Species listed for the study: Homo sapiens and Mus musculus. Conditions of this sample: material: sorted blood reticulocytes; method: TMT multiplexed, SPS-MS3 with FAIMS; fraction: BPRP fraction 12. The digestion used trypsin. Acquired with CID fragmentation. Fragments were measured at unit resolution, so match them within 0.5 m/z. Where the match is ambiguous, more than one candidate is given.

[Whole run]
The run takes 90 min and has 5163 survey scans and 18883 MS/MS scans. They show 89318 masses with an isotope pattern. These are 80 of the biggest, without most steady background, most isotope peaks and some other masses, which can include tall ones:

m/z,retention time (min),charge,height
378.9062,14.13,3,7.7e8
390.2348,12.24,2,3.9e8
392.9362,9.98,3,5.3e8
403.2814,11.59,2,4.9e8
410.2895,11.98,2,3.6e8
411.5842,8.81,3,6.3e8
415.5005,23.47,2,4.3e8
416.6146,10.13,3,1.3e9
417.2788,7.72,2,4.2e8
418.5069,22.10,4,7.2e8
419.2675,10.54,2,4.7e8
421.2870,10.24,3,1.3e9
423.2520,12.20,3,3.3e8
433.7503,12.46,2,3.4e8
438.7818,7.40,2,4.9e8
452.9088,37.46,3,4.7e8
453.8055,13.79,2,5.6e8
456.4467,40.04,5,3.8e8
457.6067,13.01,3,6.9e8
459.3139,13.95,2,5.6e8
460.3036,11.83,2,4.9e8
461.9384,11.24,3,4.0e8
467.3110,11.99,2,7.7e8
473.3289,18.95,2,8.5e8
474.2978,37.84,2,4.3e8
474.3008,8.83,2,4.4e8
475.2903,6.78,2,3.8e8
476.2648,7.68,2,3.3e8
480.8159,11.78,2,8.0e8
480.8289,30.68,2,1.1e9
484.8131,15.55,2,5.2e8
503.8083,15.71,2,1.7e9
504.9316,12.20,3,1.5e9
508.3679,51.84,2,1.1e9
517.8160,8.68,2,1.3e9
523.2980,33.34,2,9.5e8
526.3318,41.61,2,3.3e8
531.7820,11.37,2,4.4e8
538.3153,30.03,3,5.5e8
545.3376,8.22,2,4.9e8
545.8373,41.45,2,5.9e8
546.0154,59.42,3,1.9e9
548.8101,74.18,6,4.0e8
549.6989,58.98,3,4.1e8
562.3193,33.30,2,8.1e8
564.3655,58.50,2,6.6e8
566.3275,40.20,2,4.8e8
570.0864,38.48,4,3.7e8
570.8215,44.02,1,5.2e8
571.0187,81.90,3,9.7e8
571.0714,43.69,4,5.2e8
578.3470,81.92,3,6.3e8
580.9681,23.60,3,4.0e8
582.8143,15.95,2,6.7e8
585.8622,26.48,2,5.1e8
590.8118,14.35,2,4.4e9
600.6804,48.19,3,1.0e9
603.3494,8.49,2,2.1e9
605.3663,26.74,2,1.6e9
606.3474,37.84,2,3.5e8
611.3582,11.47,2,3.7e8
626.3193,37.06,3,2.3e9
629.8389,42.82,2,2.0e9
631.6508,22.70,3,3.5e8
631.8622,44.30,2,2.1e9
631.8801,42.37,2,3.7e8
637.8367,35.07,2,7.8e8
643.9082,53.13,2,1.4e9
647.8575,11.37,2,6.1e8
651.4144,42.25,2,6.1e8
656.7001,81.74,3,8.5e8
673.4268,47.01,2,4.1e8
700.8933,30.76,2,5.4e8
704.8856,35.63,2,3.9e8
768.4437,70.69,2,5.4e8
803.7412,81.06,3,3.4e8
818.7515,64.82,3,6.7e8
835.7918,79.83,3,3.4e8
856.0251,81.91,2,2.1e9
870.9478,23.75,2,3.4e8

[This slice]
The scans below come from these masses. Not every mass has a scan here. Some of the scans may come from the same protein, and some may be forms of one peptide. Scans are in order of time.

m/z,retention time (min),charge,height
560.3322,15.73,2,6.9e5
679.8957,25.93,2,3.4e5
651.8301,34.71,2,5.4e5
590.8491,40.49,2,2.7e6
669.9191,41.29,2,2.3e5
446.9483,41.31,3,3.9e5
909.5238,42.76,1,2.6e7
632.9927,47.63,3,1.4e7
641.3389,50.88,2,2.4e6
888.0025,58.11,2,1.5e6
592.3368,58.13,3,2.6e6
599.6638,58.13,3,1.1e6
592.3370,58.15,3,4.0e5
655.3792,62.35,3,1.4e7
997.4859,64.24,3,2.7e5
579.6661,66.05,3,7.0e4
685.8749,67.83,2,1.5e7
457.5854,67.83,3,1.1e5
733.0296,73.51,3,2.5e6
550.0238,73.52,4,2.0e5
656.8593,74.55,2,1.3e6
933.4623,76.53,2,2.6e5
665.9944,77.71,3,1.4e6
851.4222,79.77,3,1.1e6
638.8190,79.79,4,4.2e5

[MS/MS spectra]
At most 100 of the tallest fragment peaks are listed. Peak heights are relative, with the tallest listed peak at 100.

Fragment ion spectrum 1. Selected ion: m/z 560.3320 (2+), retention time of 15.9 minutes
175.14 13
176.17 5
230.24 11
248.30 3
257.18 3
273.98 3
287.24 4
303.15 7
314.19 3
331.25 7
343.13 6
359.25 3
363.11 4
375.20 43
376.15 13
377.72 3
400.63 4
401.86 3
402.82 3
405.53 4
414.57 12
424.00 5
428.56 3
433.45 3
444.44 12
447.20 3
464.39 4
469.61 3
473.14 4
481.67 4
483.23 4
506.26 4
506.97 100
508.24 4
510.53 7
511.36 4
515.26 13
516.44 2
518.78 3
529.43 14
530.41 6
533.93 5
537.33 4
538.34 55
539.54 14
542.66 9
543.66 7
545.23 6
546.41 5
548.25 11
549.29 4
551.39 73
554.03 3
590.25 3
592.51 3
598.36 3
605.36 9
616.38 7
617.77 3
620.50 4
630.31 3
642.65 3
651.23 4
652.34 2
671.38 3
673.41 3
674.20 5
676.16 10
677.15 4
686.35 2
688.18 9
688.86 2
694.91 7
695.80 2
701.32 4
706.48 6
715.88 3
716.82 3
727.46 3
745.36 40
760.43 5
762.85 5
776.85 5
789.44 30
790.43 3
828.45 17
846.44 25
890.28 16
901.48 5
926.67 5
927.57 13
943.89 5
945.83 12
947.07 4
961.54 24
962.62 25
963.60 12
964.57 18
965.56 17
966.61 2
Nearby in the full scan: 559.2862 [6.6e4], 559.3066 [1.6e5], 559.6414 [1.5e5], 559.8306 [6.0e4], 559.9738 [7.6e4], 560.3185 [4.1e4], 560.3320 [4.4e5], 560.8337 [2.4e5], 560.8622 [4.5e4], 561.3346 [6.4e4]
Fragment annotation:
175.14 → y1
375.20 → y3
605.36 → y5
789.44 → y7
331.25 → b1
515.26 → b3
616.38 → b4
745.36 → b5
846.44 → b6
257.18 → y2-NH3
598.36 → b4-H2O
727.46 → b5-H2O
828.45 → b6-H2O
927.57 → b7-H2O
551.39 → precursor-H2O^2
376.15 → y3 13C
516.44 → b3 13C
790.43 → y7 13C
Leading candidate: [TMT6plex]-TLATETVR (0.99)
Protein: T-complex protein 1 subunit delta (Cct4, P80315)

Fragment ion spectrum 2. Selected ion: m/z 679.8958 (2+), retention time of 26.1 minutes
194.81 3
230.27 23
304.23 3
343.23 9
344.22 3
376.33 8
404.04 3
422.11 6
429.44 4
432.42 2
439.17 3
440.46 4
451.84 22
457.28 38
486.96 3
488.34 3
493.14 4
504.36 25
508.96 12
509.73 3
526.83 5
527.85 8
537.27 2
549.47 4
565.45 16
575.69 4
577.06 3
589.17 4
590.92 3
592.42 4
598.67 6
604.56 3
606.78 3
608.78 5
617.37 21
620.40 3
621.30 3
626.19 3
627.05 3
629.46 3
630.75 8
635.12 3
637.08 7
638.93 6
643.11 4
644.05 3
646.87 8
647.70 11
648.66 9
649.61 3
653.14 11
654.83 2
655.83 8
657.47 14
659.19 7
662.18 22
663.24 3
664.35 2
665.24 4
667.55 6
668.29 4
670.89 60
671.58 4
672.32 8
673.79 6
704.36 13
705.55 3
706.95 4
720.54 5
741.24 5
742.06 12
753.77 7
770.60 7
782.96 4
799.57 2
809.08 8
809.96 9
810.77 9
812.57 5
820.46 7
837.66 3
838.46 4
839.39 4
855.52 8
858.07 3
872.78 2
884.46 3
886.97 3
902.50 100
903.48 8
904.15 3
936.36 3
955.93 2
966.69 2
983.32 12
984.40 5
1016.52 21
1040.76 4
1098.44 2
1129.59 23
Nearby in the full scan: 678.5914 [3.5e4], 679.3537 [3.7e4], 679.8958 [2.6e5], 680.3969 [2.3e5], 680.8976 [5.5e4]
Fragment annotation:
376.33 → y1
504.36 → y2
617.37 → y3
704.36 → y4
902.50 → y6
451.84 → y6^2
1016.52 → y7
508.96 → y7^2
1129.59 → y8
565.45 → y8^2
230.27 → b2
343.23 → b3
457.28 → b4
855.52 → b8
983.32 → b9
884.46 → y6-H2O
439.17 → b4-H2O
537.27 → b5-NH3
838.46 → b8-NH3
670.89 → precursor-H2O^2
705.55 → y4 13C
903.48 → y6 13C
984.40 → b9 13C
Leading candidate: TQLNPTSLQK[TMT6plex] (0.99)
Protein: MAP/microtubule affinity-regulating kinase 3 (Mark3, Q03141) (or a close relative)

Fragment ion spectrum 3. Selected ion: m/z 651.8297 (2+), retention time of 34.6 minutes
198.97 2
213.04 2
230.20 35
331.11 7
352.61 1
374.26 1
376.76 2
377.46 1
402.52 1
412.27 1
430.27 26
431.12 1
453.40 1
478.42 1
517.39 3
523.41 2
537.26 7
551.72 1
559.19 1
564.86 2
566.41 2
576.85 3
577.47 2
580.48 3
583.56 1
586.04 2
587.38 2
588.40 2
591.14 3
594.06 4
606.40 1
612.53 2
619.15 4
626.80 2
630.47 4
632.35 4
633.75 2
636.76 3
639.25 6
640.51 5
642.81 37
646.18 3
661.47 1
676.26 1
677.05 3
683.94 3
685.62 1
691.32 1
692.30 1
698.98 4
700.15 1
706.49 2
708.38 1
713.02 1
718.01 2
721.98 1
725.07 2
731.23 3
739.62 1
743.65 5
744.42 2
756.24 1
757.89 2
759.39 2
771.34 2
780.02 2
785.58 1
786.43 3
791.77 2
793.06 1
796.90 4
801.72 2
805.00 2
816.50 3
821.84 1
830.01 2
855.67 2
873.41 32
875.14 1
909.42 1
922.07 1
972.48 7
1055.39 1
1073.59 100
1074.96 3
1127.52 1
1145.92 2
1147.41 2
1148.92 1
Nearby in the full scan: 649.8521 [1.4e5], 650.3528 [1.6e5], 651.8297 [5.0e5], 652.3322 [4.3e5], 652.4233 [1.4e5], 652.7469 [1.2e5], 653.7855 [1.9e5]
Fragment annotation:
230.20 → y2
517.39 → y4
632.35 → y5
873.41 → y8
430.27 → b2
786.43 → b6
1073.59 → b8
759.39 → y7-NH3
642.81 → precursor-H2O^2
431.12 → b2 13C
Leading candidate: [TMT6plex]-TVPGSDWTPN (0.98)
Protein: Methionine--tRNA ligase, cytoplasmic (Mars1, Q68FL6)

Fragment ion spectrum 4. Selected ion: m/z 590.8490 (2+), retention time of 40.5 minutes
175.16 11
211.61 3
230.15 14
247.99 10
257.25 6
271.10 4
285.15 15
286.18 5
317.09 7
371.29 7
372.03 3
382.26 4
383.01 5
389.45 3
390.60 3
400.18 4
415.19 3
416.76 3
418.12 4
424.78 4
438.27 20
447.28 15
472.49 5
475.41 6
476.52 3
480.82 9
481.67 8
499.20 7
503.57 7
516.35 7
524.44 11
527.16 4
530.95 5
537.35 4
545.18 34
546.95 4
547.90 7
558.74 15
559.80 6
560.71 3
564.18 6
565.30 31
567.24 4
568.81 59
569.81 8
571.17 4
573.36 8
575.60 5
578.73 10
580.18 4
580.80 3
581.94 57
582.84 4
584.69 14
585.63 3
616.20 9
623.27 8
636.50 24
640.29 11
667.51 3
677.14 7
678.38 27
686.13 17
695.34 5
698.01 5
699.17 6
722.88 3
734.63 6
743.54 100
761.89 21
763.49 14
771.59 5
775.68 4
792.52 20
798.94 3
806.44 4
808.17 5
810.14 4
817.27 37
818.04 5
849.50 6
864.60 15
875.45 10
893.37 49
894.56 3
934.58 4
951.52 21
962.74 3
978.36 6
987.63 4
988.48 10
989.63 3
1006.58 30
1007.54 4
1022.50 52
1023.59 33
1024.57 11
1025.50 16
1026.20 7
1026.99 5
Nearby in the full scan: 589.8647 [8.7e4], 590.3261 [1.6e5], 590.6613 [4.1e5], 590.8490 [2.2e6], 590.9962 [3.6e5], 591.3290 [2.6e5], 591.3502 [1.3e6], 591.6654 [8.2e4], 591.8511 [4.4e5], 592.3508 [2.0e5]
Fragment annotation:
175.16 → y1
763.49 → y6
864.60 → y7
565.30 → b3
678.38 → b4
792.52 → b5
893.37 → b6
1006.58 → b7
371.29 → y3-H2O
400.18 → b2-H2O
875.45 → b6-H2O
988.48 → b7-H2O
537.35 → a3
581.94 → precursor-H2O^2
894.56 → b6 13C
1007.54 → b7 13C
Leading candidate: [TMT6plex]-STFINTLR (0.99)
Protein: T-cell-specific guanine nucleotide triphosphate-binding protein 1 (Tgtp1, Q62293)

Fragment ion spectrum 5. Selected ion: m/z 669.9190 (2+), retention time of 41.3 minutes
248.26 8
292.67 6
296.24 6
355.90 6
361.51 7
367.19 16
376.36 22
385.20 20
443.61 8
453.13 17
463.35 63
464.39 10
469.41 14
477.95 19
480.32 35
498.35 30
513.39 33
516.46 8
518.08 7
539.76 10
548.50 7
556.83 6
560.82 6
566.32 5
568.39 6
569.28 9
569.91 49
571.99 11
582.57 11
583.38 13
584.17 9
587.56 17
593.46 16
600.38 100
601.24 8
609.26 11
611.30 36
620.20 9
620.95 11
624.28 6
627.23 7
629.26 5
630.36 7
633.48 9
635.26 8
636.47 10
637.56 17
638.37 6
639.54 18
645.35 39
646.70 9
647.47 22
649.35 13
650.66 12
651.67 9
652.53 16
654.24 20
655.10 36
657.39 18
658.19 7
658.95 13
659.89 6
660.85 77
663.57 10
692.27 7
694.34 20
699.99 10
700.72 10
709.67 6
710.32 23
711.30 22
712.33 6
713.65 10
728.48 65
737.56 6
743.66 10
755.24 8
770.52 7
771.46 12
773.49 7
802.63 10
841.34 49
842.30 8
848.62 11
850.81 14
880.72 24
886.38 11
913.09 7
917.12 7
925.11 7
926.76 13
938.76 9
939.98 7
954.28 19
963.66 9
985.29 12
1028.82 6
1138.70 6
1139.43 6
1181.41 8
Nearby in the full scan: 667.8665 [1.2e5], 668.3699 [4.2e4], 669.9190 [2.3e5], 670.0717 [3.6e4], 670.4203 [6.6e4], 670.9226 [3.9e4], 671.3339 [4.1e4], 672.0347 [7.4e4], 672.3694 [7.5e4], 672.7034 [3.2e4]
Fragment annotation:
376.36 → y1
463.35 → y2
600.38 → y3
728.48 → y4
841.34 → y5
477.95 → y6^2
513.39 → y7^2
1138.70 → y8
569.91 → y8^2
385.20 → b4
498.35 → b5
611.30 → b6
963.66 → b9
296.24 → b3-H2O
367.19 → b4-H2O
480.32 → b5-H2O
593.46 → b6-H2O
583.38 → y3-NH3 or a6
660.85 → precursor-H2O^2
464.39 → y2 13C
601.24 → y3 13C
842.30 → y5 13C
Leading candidate: TVLALIQHSK[TMT6plex] (0.99)
Protein: 2'-5'-oligoadenylate synthase 3 (Oas3, Q8VI93)

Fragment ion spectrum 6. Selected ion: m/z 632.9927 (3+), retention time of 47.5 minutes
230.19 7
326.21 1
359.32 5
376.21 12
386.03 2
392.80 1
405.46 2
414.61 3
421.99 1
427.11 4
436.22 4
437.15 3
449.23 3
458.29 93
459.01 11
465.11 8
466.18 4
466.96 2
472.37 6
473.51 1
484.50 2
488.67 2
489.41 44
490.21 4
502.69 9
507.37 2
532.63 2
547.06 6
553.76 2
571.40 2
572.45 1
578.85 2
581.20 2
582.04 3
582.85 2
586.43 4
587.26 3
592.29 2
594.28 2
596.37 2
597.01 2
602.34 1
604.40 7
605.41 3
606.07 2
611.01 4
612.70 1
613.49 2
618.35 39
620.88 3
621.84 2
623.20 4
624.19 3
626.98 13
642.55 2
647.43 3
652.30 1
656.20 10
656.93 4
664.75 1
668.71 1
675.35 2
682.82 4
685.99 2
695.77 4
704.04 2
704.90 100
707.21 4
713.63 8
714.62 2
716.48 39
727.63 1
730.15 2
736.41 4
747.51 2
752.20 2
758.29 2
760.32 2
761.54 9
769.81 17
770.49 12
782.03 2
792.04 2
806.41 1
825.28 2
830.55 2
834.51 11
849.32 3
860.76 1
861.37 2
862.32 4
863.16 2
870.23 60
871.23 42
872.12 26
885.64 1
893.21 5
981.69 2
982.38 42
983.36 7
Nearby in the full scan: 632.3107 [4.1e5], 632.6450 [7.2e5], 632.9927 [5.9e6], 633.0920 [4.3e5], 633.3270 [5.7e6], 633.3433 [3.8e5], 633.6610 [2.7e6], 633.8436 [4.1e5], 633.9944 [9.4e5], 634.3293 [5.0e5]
Fragment annotation:
376.21 → y1
489.41 → y2
458.29 → y6^2
713.63 → y10^2
769.81 → y11^2
736.41 → b4
982.38 → b6
704.90 → b10^2
761.54 → b11^2
626.98 → precursor-H2O^3
490.21 → y2 13C
983.36 → b6 13C
Leading candidate: [TMT6plex]-EIYTMDSTTDIK[TMT6plex] + a sodium ion in place of a proton (+21.982 Da) (site open) (0.90)
Protein: Lysosome-associated membrane glycoprotein 1 (Lamp1, P11438)

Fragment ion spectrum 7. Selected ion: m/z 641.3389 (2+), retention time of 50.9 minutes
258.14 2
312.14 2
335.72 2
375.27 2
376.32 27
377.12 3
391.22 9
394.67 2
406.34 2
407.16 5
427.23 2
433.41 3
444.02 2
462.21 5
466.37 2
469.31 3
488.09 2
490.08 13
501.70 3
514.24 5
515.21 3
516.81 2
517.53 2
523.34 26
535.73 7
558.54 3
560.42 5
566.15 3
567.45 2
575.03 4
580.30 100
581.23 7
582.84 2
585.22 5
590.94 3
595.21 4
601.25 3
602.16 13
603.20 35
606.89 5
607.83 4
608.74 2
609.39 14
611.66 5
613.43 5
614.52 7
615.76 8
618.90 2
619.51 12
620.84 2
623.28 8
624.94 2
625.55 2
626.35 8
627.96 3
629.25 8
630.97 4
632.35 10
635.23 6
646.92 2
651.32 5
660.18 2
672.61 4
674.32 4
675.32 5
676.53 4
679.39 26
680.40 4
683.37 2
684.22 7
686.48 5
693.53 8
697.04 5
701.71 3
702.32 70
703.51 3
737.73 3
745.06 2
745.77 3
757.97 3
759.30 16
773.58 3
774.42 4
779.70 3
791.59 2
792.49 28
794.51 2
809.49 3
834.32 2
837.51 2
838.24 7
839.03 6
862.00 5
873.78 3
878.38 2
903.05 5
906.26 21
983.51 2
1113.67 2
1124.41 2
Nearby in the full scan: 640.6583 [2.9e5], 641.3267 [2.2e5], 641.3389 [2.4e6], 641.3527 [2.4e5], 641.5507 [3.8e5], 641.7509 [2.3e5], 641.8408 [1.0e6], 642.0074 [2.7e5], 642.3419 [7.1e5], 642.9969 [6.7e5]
Fragment annotation:
376.32 → y1
523.34 → y2
580.30 → y3
679.39 → y4
792.49 → y5
391.22 → b3
490.08 → b4
603.20 → b5
702.32 → b6
759.30 → b7
906.26 → b8
585.22 → b5-H2O
684.22 → b6-H2O
632.35 → precursor-H2O^2
377.12 → y1 13C
581.23 → y3 13C
680.40 → y4 13C
703.51 → b6 13C
Leading candidate: DC[Carbamidomethyl]DVLVGFK[TMT6plex] (0.99)
Protein: Serine incorporator 3 (Serinc3, Q9QZI9)

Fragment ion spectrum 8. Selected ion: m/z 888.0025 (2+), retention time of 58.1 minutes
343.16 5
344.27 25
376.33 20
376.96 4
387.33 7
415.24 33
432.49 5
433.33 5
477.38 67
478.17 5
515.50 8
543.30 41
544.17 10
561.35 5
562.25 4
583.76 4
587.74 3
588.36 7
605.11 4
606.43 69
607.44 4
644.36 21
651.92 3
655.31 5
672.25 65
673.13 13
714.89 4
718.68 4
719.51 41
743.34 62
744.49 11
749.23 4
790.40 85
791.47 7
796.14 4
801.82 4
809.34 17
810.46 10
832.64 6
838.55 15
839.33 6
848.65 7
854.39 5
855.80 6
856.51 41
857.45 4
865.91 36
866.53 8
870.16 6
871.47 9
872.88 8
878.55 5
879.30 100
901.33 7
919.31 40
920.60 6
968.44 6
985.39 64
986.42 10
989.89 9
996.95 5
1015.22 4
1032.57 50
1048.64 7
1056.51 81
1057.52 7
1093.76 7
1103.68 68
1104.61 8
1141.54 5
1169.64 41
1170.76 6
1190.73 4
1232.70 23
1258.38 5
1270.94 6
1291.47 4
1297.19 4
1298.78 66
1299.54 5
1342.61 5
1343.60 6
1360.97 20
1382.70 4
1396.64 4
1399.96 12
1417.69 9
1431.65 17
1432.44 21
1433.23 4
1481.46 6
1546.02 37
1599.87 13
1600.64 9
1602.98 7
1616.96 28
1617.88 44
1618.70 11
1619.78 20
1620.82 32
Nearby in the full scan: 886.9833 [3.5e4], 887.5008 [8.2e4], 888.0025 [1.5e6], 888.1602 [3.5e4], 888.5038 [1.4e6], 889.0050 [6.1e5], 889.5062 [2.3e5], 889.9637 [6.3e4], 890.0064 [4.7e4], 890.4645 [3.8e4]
Fragment annotation:
376.33 → y1
477.38 → y2
606.43 → y3
719.51 → y4
790.40 → y5
919.31 → y6
1032.57 → y7
1103.68 → y8
1232.70 → y9
1360.97 → y10
1431.65 → y11
344.27 → b1
415.24 → b2
543.30 → b3
672.25 → b4
743.34 → b5
856.51 → b6
985.39 → b7
1056.51 → b8
1169.64 → b9
1298.78 → b10
1399.96 → b11
588.36 → y3-H2O
655.31 → b4-NH3
838.55 → b6-H2O
968.44 → b7-NH3
1382.70 → b11-NH3
387.33 → a2
515.50 → a3
644.36 → a4
879.30 → precursor-H2O^2
544.17 → b3 13C
607.44 → y3 13C
673.13 → b4 13C
744.49 → b5 13C
791.47 → y5 13C
857.45 → b6 13C
986.42 → b7 13C
1057.52 → b8 13C
1104.61 → y8 13C
1170.76 → b9 13C
Leading candidate: [TMT6plex]-NAQEALEAIETK[TMT6plex] (0.99)
Protein: Exportin-T (Xpot, Q9CRT8)

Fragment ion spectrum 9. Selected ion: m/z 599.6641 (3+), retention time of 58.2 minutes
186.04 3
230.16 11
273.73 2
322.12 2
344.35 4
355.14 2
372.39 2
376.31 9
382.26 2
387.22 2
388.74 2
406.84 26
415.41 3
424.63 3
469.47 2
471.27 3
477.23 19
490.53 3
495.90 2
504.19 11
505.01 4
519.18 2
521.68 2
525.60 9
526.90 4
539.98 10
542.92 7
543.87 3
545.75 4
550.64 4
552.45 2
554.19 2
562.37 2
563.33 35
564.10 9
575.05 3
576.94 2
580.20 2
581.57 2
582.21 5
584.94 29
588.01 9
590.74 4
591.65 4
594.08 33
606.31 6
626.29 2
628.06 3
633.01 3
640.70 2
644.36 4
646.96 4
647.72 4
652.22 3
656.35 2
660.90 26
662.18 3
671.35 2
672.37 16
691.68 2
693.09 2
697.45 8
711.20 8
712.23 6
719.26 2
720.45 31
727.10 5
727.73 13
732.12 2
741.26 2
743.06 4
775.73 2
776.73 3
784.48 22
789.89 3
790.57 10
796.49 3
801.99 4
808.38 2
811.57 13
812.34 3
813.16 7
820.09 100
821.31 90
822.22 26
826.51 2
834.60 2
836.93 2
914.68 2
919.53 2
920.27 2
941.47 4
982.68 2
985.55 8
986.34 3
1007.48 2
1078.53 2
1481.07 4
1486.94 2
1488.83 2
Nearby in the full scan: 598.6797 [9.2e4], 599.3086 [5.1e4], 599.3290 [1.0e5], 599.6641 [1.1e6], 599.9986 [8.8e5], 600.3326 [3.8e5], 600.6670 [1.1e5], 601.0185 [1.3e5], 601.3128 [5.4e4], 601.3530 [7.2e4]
Compared with scan 8, the neutral mass is about 21.98 Da heavier. Recurring here: scan 8's b1, b2, b4, y1, y2, y3 and y5. Moved by the same mass: that scan's b7 to 1007.48, b8 to 1078.53, y6 to 941.47.
Fragment annotation:
376.31 → y1
477.23 → y2
606.31 → y3
790.57 → y5
941.47 → y6
471.27 → y6^2
563.33 → y8^2
628.06 → y9^2
727.73 → y11^2
344.35 → b1
415.41 → b2
672.37 → b4
1007.48 → b7
504.19 → b7^2
1078.53 → b8
539.98 → b8^2
660.90 → b10^2
711.20 → b11^2
387.22 → a2
594.08 → precursor-H2O^3
Leading candidate: [TMT6plex]-NAQEALEAIETK[TMT6plex] and a sodium ion in place of a proton (+21.982 Da), position not fixed by the fragments (0.90)
Protein: Exportin-T (Xpot, Q9CRT8)

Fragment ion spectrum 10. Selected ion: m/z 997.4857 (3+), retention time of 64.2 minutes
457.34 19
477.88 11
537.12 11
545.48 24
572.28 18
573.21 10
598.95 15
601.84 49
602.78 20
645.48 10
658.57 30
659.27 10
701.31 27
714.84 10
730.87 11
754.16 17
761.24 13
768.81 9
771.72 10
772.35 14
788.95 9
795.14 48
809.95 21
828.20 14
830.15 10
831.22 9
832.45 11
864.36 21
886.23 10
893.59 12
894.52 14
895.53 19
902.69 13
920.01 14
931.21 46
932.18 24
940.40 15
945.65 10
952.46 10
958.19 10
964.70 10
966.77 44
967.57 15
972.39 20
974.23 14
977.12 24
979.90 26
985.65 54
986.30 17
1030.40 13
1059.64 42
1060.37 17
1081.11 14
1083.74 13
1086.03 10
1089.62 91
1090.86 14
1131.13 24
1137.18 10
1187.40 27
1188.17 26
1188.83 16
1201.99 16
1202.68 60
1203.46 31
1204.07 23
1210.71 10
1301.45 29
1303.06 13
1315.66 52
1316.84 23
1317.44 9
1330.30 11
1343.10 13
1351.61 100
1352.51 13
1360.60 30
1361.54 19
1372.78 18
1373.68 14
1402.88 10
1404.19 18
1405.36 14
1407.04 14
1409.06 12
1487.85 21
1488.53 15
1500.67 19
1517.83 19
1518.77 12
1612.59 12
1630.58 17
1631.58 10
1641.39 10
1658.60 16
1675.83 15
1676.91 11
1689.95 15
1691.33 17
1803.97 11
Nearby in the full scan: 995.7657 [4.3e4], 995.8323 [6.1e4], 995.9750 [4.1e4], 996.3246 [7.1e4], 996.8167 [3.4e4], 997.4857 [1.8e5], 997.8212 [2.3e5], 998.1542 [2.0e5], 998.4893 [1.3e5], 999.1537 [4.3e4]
Fragment annotation:
457.34 → y4
572.28 → y5
830.15 → y7
1059.64 → y9
1187.40 → y11
1301.45 → y12
809.95 → y15^2
1675.83 → y16
1089.62 → b9
1202.68 → b10
601.84 → b10^2
1315.66 → b11
658.57 → b11^2
1372.78 → b12
1487.85 → b13
795.14 → b14^2
1689.95 → b15
1803.97 → b16
902.69 → b16^2
931.21 → b17^2
966.77 → b18^2
1081.11 → b20^2
1360.60 → b25^2
972.39 → b8-H2O
893.59 → b16-H2O^2
701.31 → y6 or b5
1316.84 → b11 13C
1373.68 → b12 13C
1676.91 → y16 13C
Leading candidate: [TMT6plex]-LTLSGSDSVILGDTTNGANDEEDGQPR (0.99)
Protein: Serine incorporator 3 (Serinc3, Q9QZI9)

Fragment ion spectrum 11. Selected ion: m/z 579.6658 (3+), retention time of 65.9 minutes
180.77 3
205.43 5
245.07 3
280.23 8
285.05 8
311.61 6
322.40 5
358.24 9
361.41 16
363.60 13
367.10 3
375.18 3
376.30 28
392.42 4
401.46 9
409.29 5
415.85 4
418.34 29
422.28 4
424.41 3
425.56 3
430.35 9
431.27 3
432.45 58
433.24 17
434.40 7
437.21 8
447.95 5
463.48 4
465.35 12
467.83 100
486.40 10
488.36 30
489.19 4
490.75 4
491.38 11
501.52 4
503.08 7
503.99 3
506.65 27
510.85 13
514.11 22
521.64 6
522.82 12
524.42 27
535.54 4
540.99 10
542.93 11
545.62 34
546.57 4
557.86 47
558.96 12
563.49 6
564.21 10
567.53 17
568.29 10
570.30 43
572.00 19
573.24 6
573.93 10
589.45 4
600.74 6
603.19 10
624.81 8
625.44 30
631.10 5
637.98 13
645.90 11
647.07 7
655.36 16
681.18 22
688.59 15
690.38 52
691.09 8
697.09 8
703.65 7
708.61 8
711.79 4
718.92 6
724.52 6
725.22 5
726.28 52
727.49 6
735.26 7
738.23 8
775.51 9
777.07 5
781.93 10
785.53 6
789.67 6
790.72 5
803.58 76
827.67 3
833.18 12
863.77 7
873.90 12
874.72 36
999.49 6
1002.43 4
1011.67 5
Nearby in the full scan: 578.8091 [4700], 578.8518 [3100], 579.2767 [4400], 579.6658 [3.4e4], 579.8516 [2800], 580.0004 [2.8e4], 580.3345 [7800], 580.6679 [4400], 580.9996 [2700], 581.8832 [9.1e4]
Fragment annotation:
375.18 → y3
488.36 → y4
603.19 → y5
690.38 → y6
803.58 → y7
874.72 → y8
1011.67 → y9
506.65 → y9^2
358.24 → b1
655.36 → b4
726.28 → b5
432.45 → b6^2
467.83 → b7^2
524.42 → b8^2
625.44 → b10^2
781.93 → b13^2
437.21 → b2-H2O
573.93 → precursor-H2O^3
489.19 → y4 13C
Leading candidate: [TMT6plex]-QPLSAHALSDLLSR (0.99)
Protein: Protein furry homolog (Fry, E9Q8I9)

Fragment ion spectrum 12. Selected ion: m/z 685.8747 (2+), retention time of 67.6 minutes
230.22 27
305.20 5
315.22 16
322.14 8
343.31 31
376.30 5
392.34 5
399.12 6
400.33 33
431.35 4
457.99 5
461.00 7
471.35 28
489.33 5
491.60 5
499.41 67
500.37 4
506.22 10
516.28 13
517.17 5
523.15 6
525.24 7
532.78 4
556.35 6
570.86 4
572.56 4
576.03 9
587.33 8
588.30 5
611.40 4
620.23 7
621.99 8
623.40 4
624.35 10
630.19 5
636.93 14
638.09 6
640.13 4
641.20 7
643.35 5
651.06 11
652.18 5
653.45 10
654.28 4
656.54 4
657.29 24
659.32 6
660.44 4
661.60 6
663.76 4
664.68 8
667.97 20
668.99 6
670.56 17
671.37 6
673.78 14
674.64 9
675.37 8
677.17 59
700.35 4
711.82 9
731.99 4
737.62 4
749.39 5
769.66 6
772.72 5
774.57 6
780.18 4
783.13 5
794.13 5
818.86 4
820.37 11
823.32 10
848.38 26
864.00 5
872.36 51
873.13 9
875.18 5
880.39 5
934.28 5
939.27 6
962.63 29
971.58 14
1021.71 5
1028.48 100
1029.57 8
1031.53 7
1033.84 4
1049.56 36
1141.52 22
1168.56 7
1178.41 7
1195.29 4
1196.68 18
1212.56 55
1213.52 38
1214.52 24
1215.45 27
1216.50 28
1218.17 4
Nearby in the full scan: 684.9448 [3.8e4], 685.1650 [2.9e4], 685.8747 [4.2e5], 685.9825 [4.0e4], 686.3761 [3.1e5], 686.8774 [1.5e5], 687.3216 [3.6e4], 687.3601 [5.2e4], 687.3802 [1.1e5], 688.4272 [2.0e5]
Fragment annotation:
322.14 → y2
872.36 → y6
971.58 → y7
1028.48 → y8
343.31 → b1
400.33 → b2
499.41 → b3
962.63 → b6
1049.56 → b7
1196.68 → b8
305.20 → y2-NH3
1031.53 → b7-H2O
315.22 → a1
471.35 → a3
677.17 → precursor-H2O^2
500.37 → b3 13C
1029.57 → y8 13C
Leading candidate: [TMT6plex]-LGVWYNSFR (0.99)
Protein: Peroxiredoxin-like 2A (Prxl2a, Q9CYH2)

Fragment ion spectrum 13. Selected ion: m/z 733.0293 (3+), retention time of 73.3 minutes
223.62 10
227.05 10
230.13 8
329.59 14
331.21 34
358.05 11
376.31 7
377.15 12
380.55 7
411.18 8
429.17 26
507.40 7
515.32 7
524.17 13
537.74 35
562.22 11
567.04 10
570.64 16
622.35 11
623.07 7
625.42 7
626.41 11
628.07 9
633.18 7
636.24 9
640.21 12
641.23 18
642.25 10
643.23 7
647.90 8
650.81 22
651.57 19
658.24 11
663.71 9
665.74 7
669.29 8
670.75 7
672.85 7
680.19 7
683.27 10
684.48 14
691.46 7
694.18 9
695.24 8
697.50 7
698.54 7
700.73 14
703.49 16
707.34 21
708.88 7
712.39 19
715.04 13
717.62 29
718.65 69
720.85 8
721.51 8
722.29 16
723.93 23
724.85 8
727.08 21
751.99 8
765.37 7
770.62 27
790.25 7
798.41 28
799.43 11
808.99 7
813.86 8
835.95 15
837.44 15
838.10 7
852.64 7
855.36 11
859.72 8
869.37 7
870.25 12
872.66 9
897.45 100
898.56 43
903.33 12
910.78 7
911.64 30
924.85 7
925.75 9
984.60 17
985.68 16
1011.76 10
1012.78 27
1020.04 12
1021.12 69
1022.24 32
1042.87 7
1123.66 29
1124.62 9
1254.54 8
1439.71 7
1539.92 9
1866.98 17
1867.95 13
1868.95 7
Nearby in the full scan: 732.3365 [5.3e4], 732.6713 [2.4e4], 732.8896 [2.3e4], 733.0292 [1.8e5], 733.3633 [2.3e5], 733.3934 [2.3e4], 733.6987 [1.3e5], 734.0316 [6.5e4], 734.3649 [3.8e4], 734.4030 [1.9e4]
Fragment annotation:
331.21 → y2
223.62 → y3^2
658.24 → y5
537.74 → y9^2
650.81 → y11^2
700.73 → y12^2
808.99 → y14^2
837.44 → y15^2
377.15 → b1
798.41 → b5
897.45 → b6
1123.66 → b8
562.22 → b8^2
1254.54 → b9
628.07 → b9^2
663.71 → b10^2
1539.92 → b12
770.62 → b12^2
1866.98 → b15
855.36 → y7-NH3
691.46 → y12-H2O^2
727.08 → precursor-H2O^3
799.43 → b5 13C
898.56 → b6 13C
1124.62 → b8 13C
1867.95 → b15 13C
Leading candidate: [TMT6plex]-FFGGC[Carbamidomethyl]VPEMALTPDDRR (0.99)
Protein: Methionine--tRNA ligase, cytoplasmic (Mars1, Q68FL6)

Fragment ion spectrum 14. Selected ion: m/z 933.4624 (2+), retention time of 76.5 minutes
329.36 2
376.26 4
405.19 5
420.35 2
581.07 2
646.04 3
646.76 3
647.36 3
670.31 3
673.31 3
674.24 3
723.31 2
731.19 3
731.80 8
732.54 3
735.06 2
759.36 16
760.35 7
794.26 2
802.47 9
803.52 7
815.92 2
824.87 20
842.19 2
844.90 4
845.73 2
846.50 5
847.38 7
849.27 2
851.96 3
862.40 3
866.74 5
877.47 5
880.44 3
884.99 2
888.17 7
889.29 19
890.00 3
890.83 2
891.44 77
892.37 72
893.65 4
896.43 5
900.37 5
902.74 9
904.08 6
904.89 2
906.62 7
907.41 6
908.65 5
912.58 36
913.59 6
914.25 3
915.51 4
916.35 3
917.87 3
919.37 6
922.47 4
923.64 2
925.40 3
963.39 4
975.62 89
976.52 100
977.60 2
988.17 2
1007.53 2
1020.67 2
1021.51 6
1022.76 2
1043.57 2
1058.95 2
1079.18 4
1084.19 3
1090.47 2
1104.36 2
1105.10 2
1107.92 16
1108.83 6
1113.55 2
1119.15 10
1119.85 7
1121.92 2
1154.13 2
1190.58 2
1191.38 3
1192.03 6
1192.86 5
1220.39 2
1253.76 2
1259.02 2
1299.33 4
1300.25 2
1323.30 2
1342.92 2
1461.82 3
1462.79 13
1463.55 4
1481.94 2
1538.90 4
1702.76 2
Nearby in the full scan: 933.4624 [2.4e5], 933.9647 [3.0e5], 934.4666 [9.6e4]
Fragment annotation:
405.19 → y3
794.26 → y6
891.44 → y7
329.36 → b1
759.36 → b5
846.50 → b6
975.62 → b7
1461.82 → b11
1462.79 → y12-H2O
760.35 → b5 13C
Leading candidate: [TMT6plex]-VGPYISEPPEYWEA (0.99)
Protein: T-cell-specific guanine nucleotide triphosphate-binding protein 1 (Tgtp1, Q62293)

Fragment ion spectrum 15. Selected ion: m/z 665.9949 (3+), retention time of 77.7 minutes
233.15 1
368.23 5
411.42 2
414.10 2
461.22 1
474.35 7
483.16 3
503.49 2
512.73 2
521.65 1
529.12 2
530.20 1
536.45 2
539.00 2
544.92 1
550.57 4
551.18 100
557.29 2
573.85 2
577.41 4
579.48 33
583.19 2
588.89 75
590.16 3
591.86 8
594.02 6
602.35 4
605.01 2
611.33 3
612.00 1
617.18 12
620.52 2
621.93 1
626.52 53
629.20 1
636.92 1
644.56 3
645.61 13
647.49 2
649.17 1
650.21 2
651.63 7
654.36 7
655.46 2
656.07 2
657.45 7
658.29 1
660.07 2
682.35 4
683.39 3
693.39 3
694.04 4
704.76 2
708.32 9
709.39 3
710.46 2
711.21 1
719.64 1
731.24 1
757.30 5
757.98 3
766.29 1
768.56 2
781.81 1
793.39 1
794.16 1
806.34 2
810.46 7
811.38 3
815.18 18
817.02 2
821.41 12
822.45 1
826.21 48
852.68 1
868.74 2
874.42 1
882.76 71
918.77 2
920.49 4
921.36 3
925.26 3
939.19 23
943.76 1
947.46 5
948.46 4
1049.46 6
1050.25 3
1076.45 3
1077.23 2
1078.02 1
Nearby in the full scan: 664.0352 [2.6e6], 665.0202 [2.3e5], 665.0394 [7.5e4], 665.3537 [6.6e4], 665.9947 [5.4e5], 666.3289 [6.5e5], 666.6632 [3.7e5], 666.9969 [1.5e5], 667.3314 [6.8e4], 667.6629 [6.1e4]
Fragment annotation:
483.16 → y4
611.33 → y5
682.35 → y6
810.46 → y7
947.46 → y8
474.35 → y8^2
1076.45 → y9
539.00 → y9^2
577.41 → b3
708.32 → b4
821.41 → b5
920.49 → b6
1049.46 → b7
693.39 → b10^2
826.21 → b12^2
882.76 → b13^2
939.19 → b14^2
579.48 → y10-H2O^2
683.39 → y6 13C
709.39 → b4 13C
811.38 → y7 13C
822.45 → b5 13C
921.36 → b6 13C
Leading candidate: [TMT6plex]-SMEMLVEHQAQDILT plus a sodium ion in place of a proton (+21.982 Da), site not determined (0.90)
Protein: 26S proteasome non-ATPase regulatory subunit 13 (Psmd13, Q9WVJ2)

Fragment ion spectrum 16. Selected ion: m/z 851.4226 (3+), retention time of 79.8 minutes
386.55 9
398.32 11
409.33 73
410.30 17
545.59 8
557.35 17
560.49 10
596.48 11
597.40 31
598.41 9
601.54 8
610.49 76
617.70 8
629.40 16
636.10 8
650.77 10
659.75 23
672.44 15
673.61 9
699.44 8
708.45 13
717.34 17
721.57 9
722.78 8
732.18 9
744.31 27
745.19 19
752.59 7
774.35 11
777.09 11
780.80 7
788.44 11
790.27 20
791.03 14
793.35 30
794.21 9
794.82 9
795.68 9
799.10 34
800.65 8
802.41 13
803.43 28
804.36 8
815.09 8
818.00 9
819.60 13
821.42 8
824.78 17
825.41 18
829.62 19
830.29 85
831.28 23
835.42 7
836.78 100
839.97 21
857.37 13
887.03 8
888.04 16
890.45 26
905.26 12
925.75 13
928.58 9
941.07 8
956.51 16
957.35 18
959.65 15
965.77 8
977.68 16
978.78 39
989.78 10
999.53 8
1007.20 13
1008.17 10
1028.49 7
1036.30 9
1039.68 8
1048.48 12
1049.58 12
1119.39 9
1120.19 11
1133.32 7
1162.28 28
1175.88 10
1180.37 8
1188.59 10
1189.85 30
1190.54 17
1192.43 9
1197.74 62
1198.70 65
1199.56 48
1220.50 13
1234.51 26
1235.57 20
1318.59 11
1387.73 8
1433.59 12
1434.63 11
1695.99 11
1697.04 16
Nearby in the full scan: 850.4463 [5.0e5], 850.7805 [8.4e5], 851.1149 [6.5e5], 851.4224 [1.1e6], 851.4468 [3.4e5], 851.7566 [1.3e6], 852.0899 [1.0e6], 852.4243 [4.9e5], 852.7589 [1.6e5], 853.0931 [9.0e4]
Fragment annotation:
409.33 → y3
597.40 → y5
744.31 → y6
857.37 → y7
956.51 → y8
1119.39 → y9
560.49 → y9^2
1234.51 → y10
617.70 → y10^2
788.44 → y14^2
941.07 → y17^2
557.35 → b3
672.44 → b4
803.43 → b5
890.45 → b6
1048.48 → b8
610.49 → b10^2
1318.59 → b11
659.75 → b11^2
717.34 → b12^2
799.10 → b13^2
905.26 → b15^2
978.78 → b16^2
1007.20 → b17^2
1189.85 → b20^2
601.54 → b10-H2O^2
708.45 → b12-H2O^2
410.30 → y3 13C
598.41 → y5 13C
804.36 → b5 13C
1235.57 → y10 13C
Leading candidate: [TMT6plex]-TIIDMSSANGVDYVIM[Oxidation]GMPHR (0.90); else [TMT6plex]-TIIDMSSANGVDYVIMGM[Oxidation]PHR (0.05)
Protein: 2-oxoglutarate dehydrogenase complex component E1 (Ogdh, Q60597)

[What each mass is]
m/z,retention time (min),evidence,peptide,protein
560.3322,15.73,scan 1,[TMT6plex]-TLATETVR,Cct4
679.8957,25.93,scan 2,TQLNPTSLQK[TMT6plex],Mark3 (or a close relative)
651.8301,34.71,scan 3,[TMT6plex]-TVPGSDWTPN,Mars1
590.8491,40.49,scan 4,[TMT6plex]-STFINTLR,Tgtp1
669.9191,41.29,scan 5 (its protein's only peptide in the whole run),TVLALIQHSK[TMT6plex],Oas3 (rests on one peptide)
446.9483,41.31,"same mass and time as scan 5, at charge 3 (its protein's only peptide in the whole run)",TVLALIQHSK[TMT6plex],Oas3 (rests on one peptide)
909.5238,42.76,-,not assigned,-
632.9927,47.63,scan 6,"[TMT6plex]-EIYTMDSTTDIK[TMT6plex], carrying a sodium ion in place of a proton (+21.982 Da) at an undetermined site",Lamp1
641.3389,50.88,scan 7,DC[Carbamidomethyl]DVLVGFK[TMT6plex],Serinc3
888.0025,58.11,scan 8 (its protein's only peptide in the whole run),[TMT6plex]-NAQEALEAIETK[TMT6plex],Xpot (rests on one peptide)
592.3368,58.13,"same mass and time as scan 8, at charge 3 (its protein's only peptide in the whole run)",[TMT6plex]-NAQEALEAIETK[TMT6plex],Xpot (rests on one peptide)
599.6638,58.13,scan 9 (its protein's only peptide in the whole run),[TMT6plex]-NAQEALEAIETK[TMT6plex] with a sodium ion in place of a proton (+21.982 Da) (unlocalised),Xpot (rests on one peptide)
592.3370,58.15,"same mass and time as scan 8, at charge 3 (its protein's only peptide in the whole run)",[TMT6plex]-NAQEALEAIETK[TMT6plex],Xpot (rests on one peptide)
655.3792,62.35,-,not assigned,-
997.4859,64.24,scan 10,[TMT6plex]-LTLSGSDSVILGDTTNGANDEEDGQPR,Serinc3
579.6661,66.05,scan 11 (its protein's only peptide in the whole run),[TMT6plex]-QPLSAHALSDLLSR,Fry (rests on one peptide)
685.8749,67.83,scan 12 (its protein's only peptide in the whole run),[TMT6plex]-LGVWYNSFR,Prxl2a (rests on one peptide)
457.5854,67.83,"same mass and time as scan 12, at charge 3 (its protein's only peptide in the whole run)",[TMT6plex]-LGVWYNSFR,Prxl2a (rests on one peptide)
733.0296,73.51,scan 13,[TMT6plex]-FFGGC[Carbamidomethyl]VPEMALTPDDRR,Mars1
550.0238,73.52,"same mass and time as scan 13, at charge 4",[TMT6plex]-FFGGC[Carbamidomethyl]VPEMALTPDDRR,Mars1
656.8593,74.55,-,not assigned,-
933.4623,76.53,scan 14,[TMT6plex]-VGPYISEPPEYWEA,Tgtp1
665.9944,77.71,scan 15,[TMT6plex]-SMEMLVEHQAQDILT + a sodium ion in place of a proton (+21.982 Da) (site open),Psmd13
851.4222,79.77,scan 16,[TMT6plex]-TIIDMSSANGVDYVIM[Oxidation]GMPHR (site uncertain),Ogdh
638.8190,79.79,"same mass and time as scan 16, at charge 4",[TMT6plex]-TIIDMSSANGVDYVIM[Oxidation]GMPHR (site uncertain),Ogdh

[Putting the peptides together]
- Scans 3 and 13: 2 peptides of Methionine--tRNA ligase, cytoplasmic (Mars1, Q68FL6). These scans cover residues 470-479 and 666-682 of its 902 residues.
- Scans 4 and 14: 2 peptides of T-cell-specific guanine nucleotide triphosphate-binding protein 1 (Tgtp1, Q62293). These scans cover residues 70-77 and 402-415 of its 415 residues.
- Scans 7 and 10: 2 peptides of Serine incorporator 3 (Serinc3, Q9QZI9). These scans cover residues 88-96 and 364-390 of its 472 residues.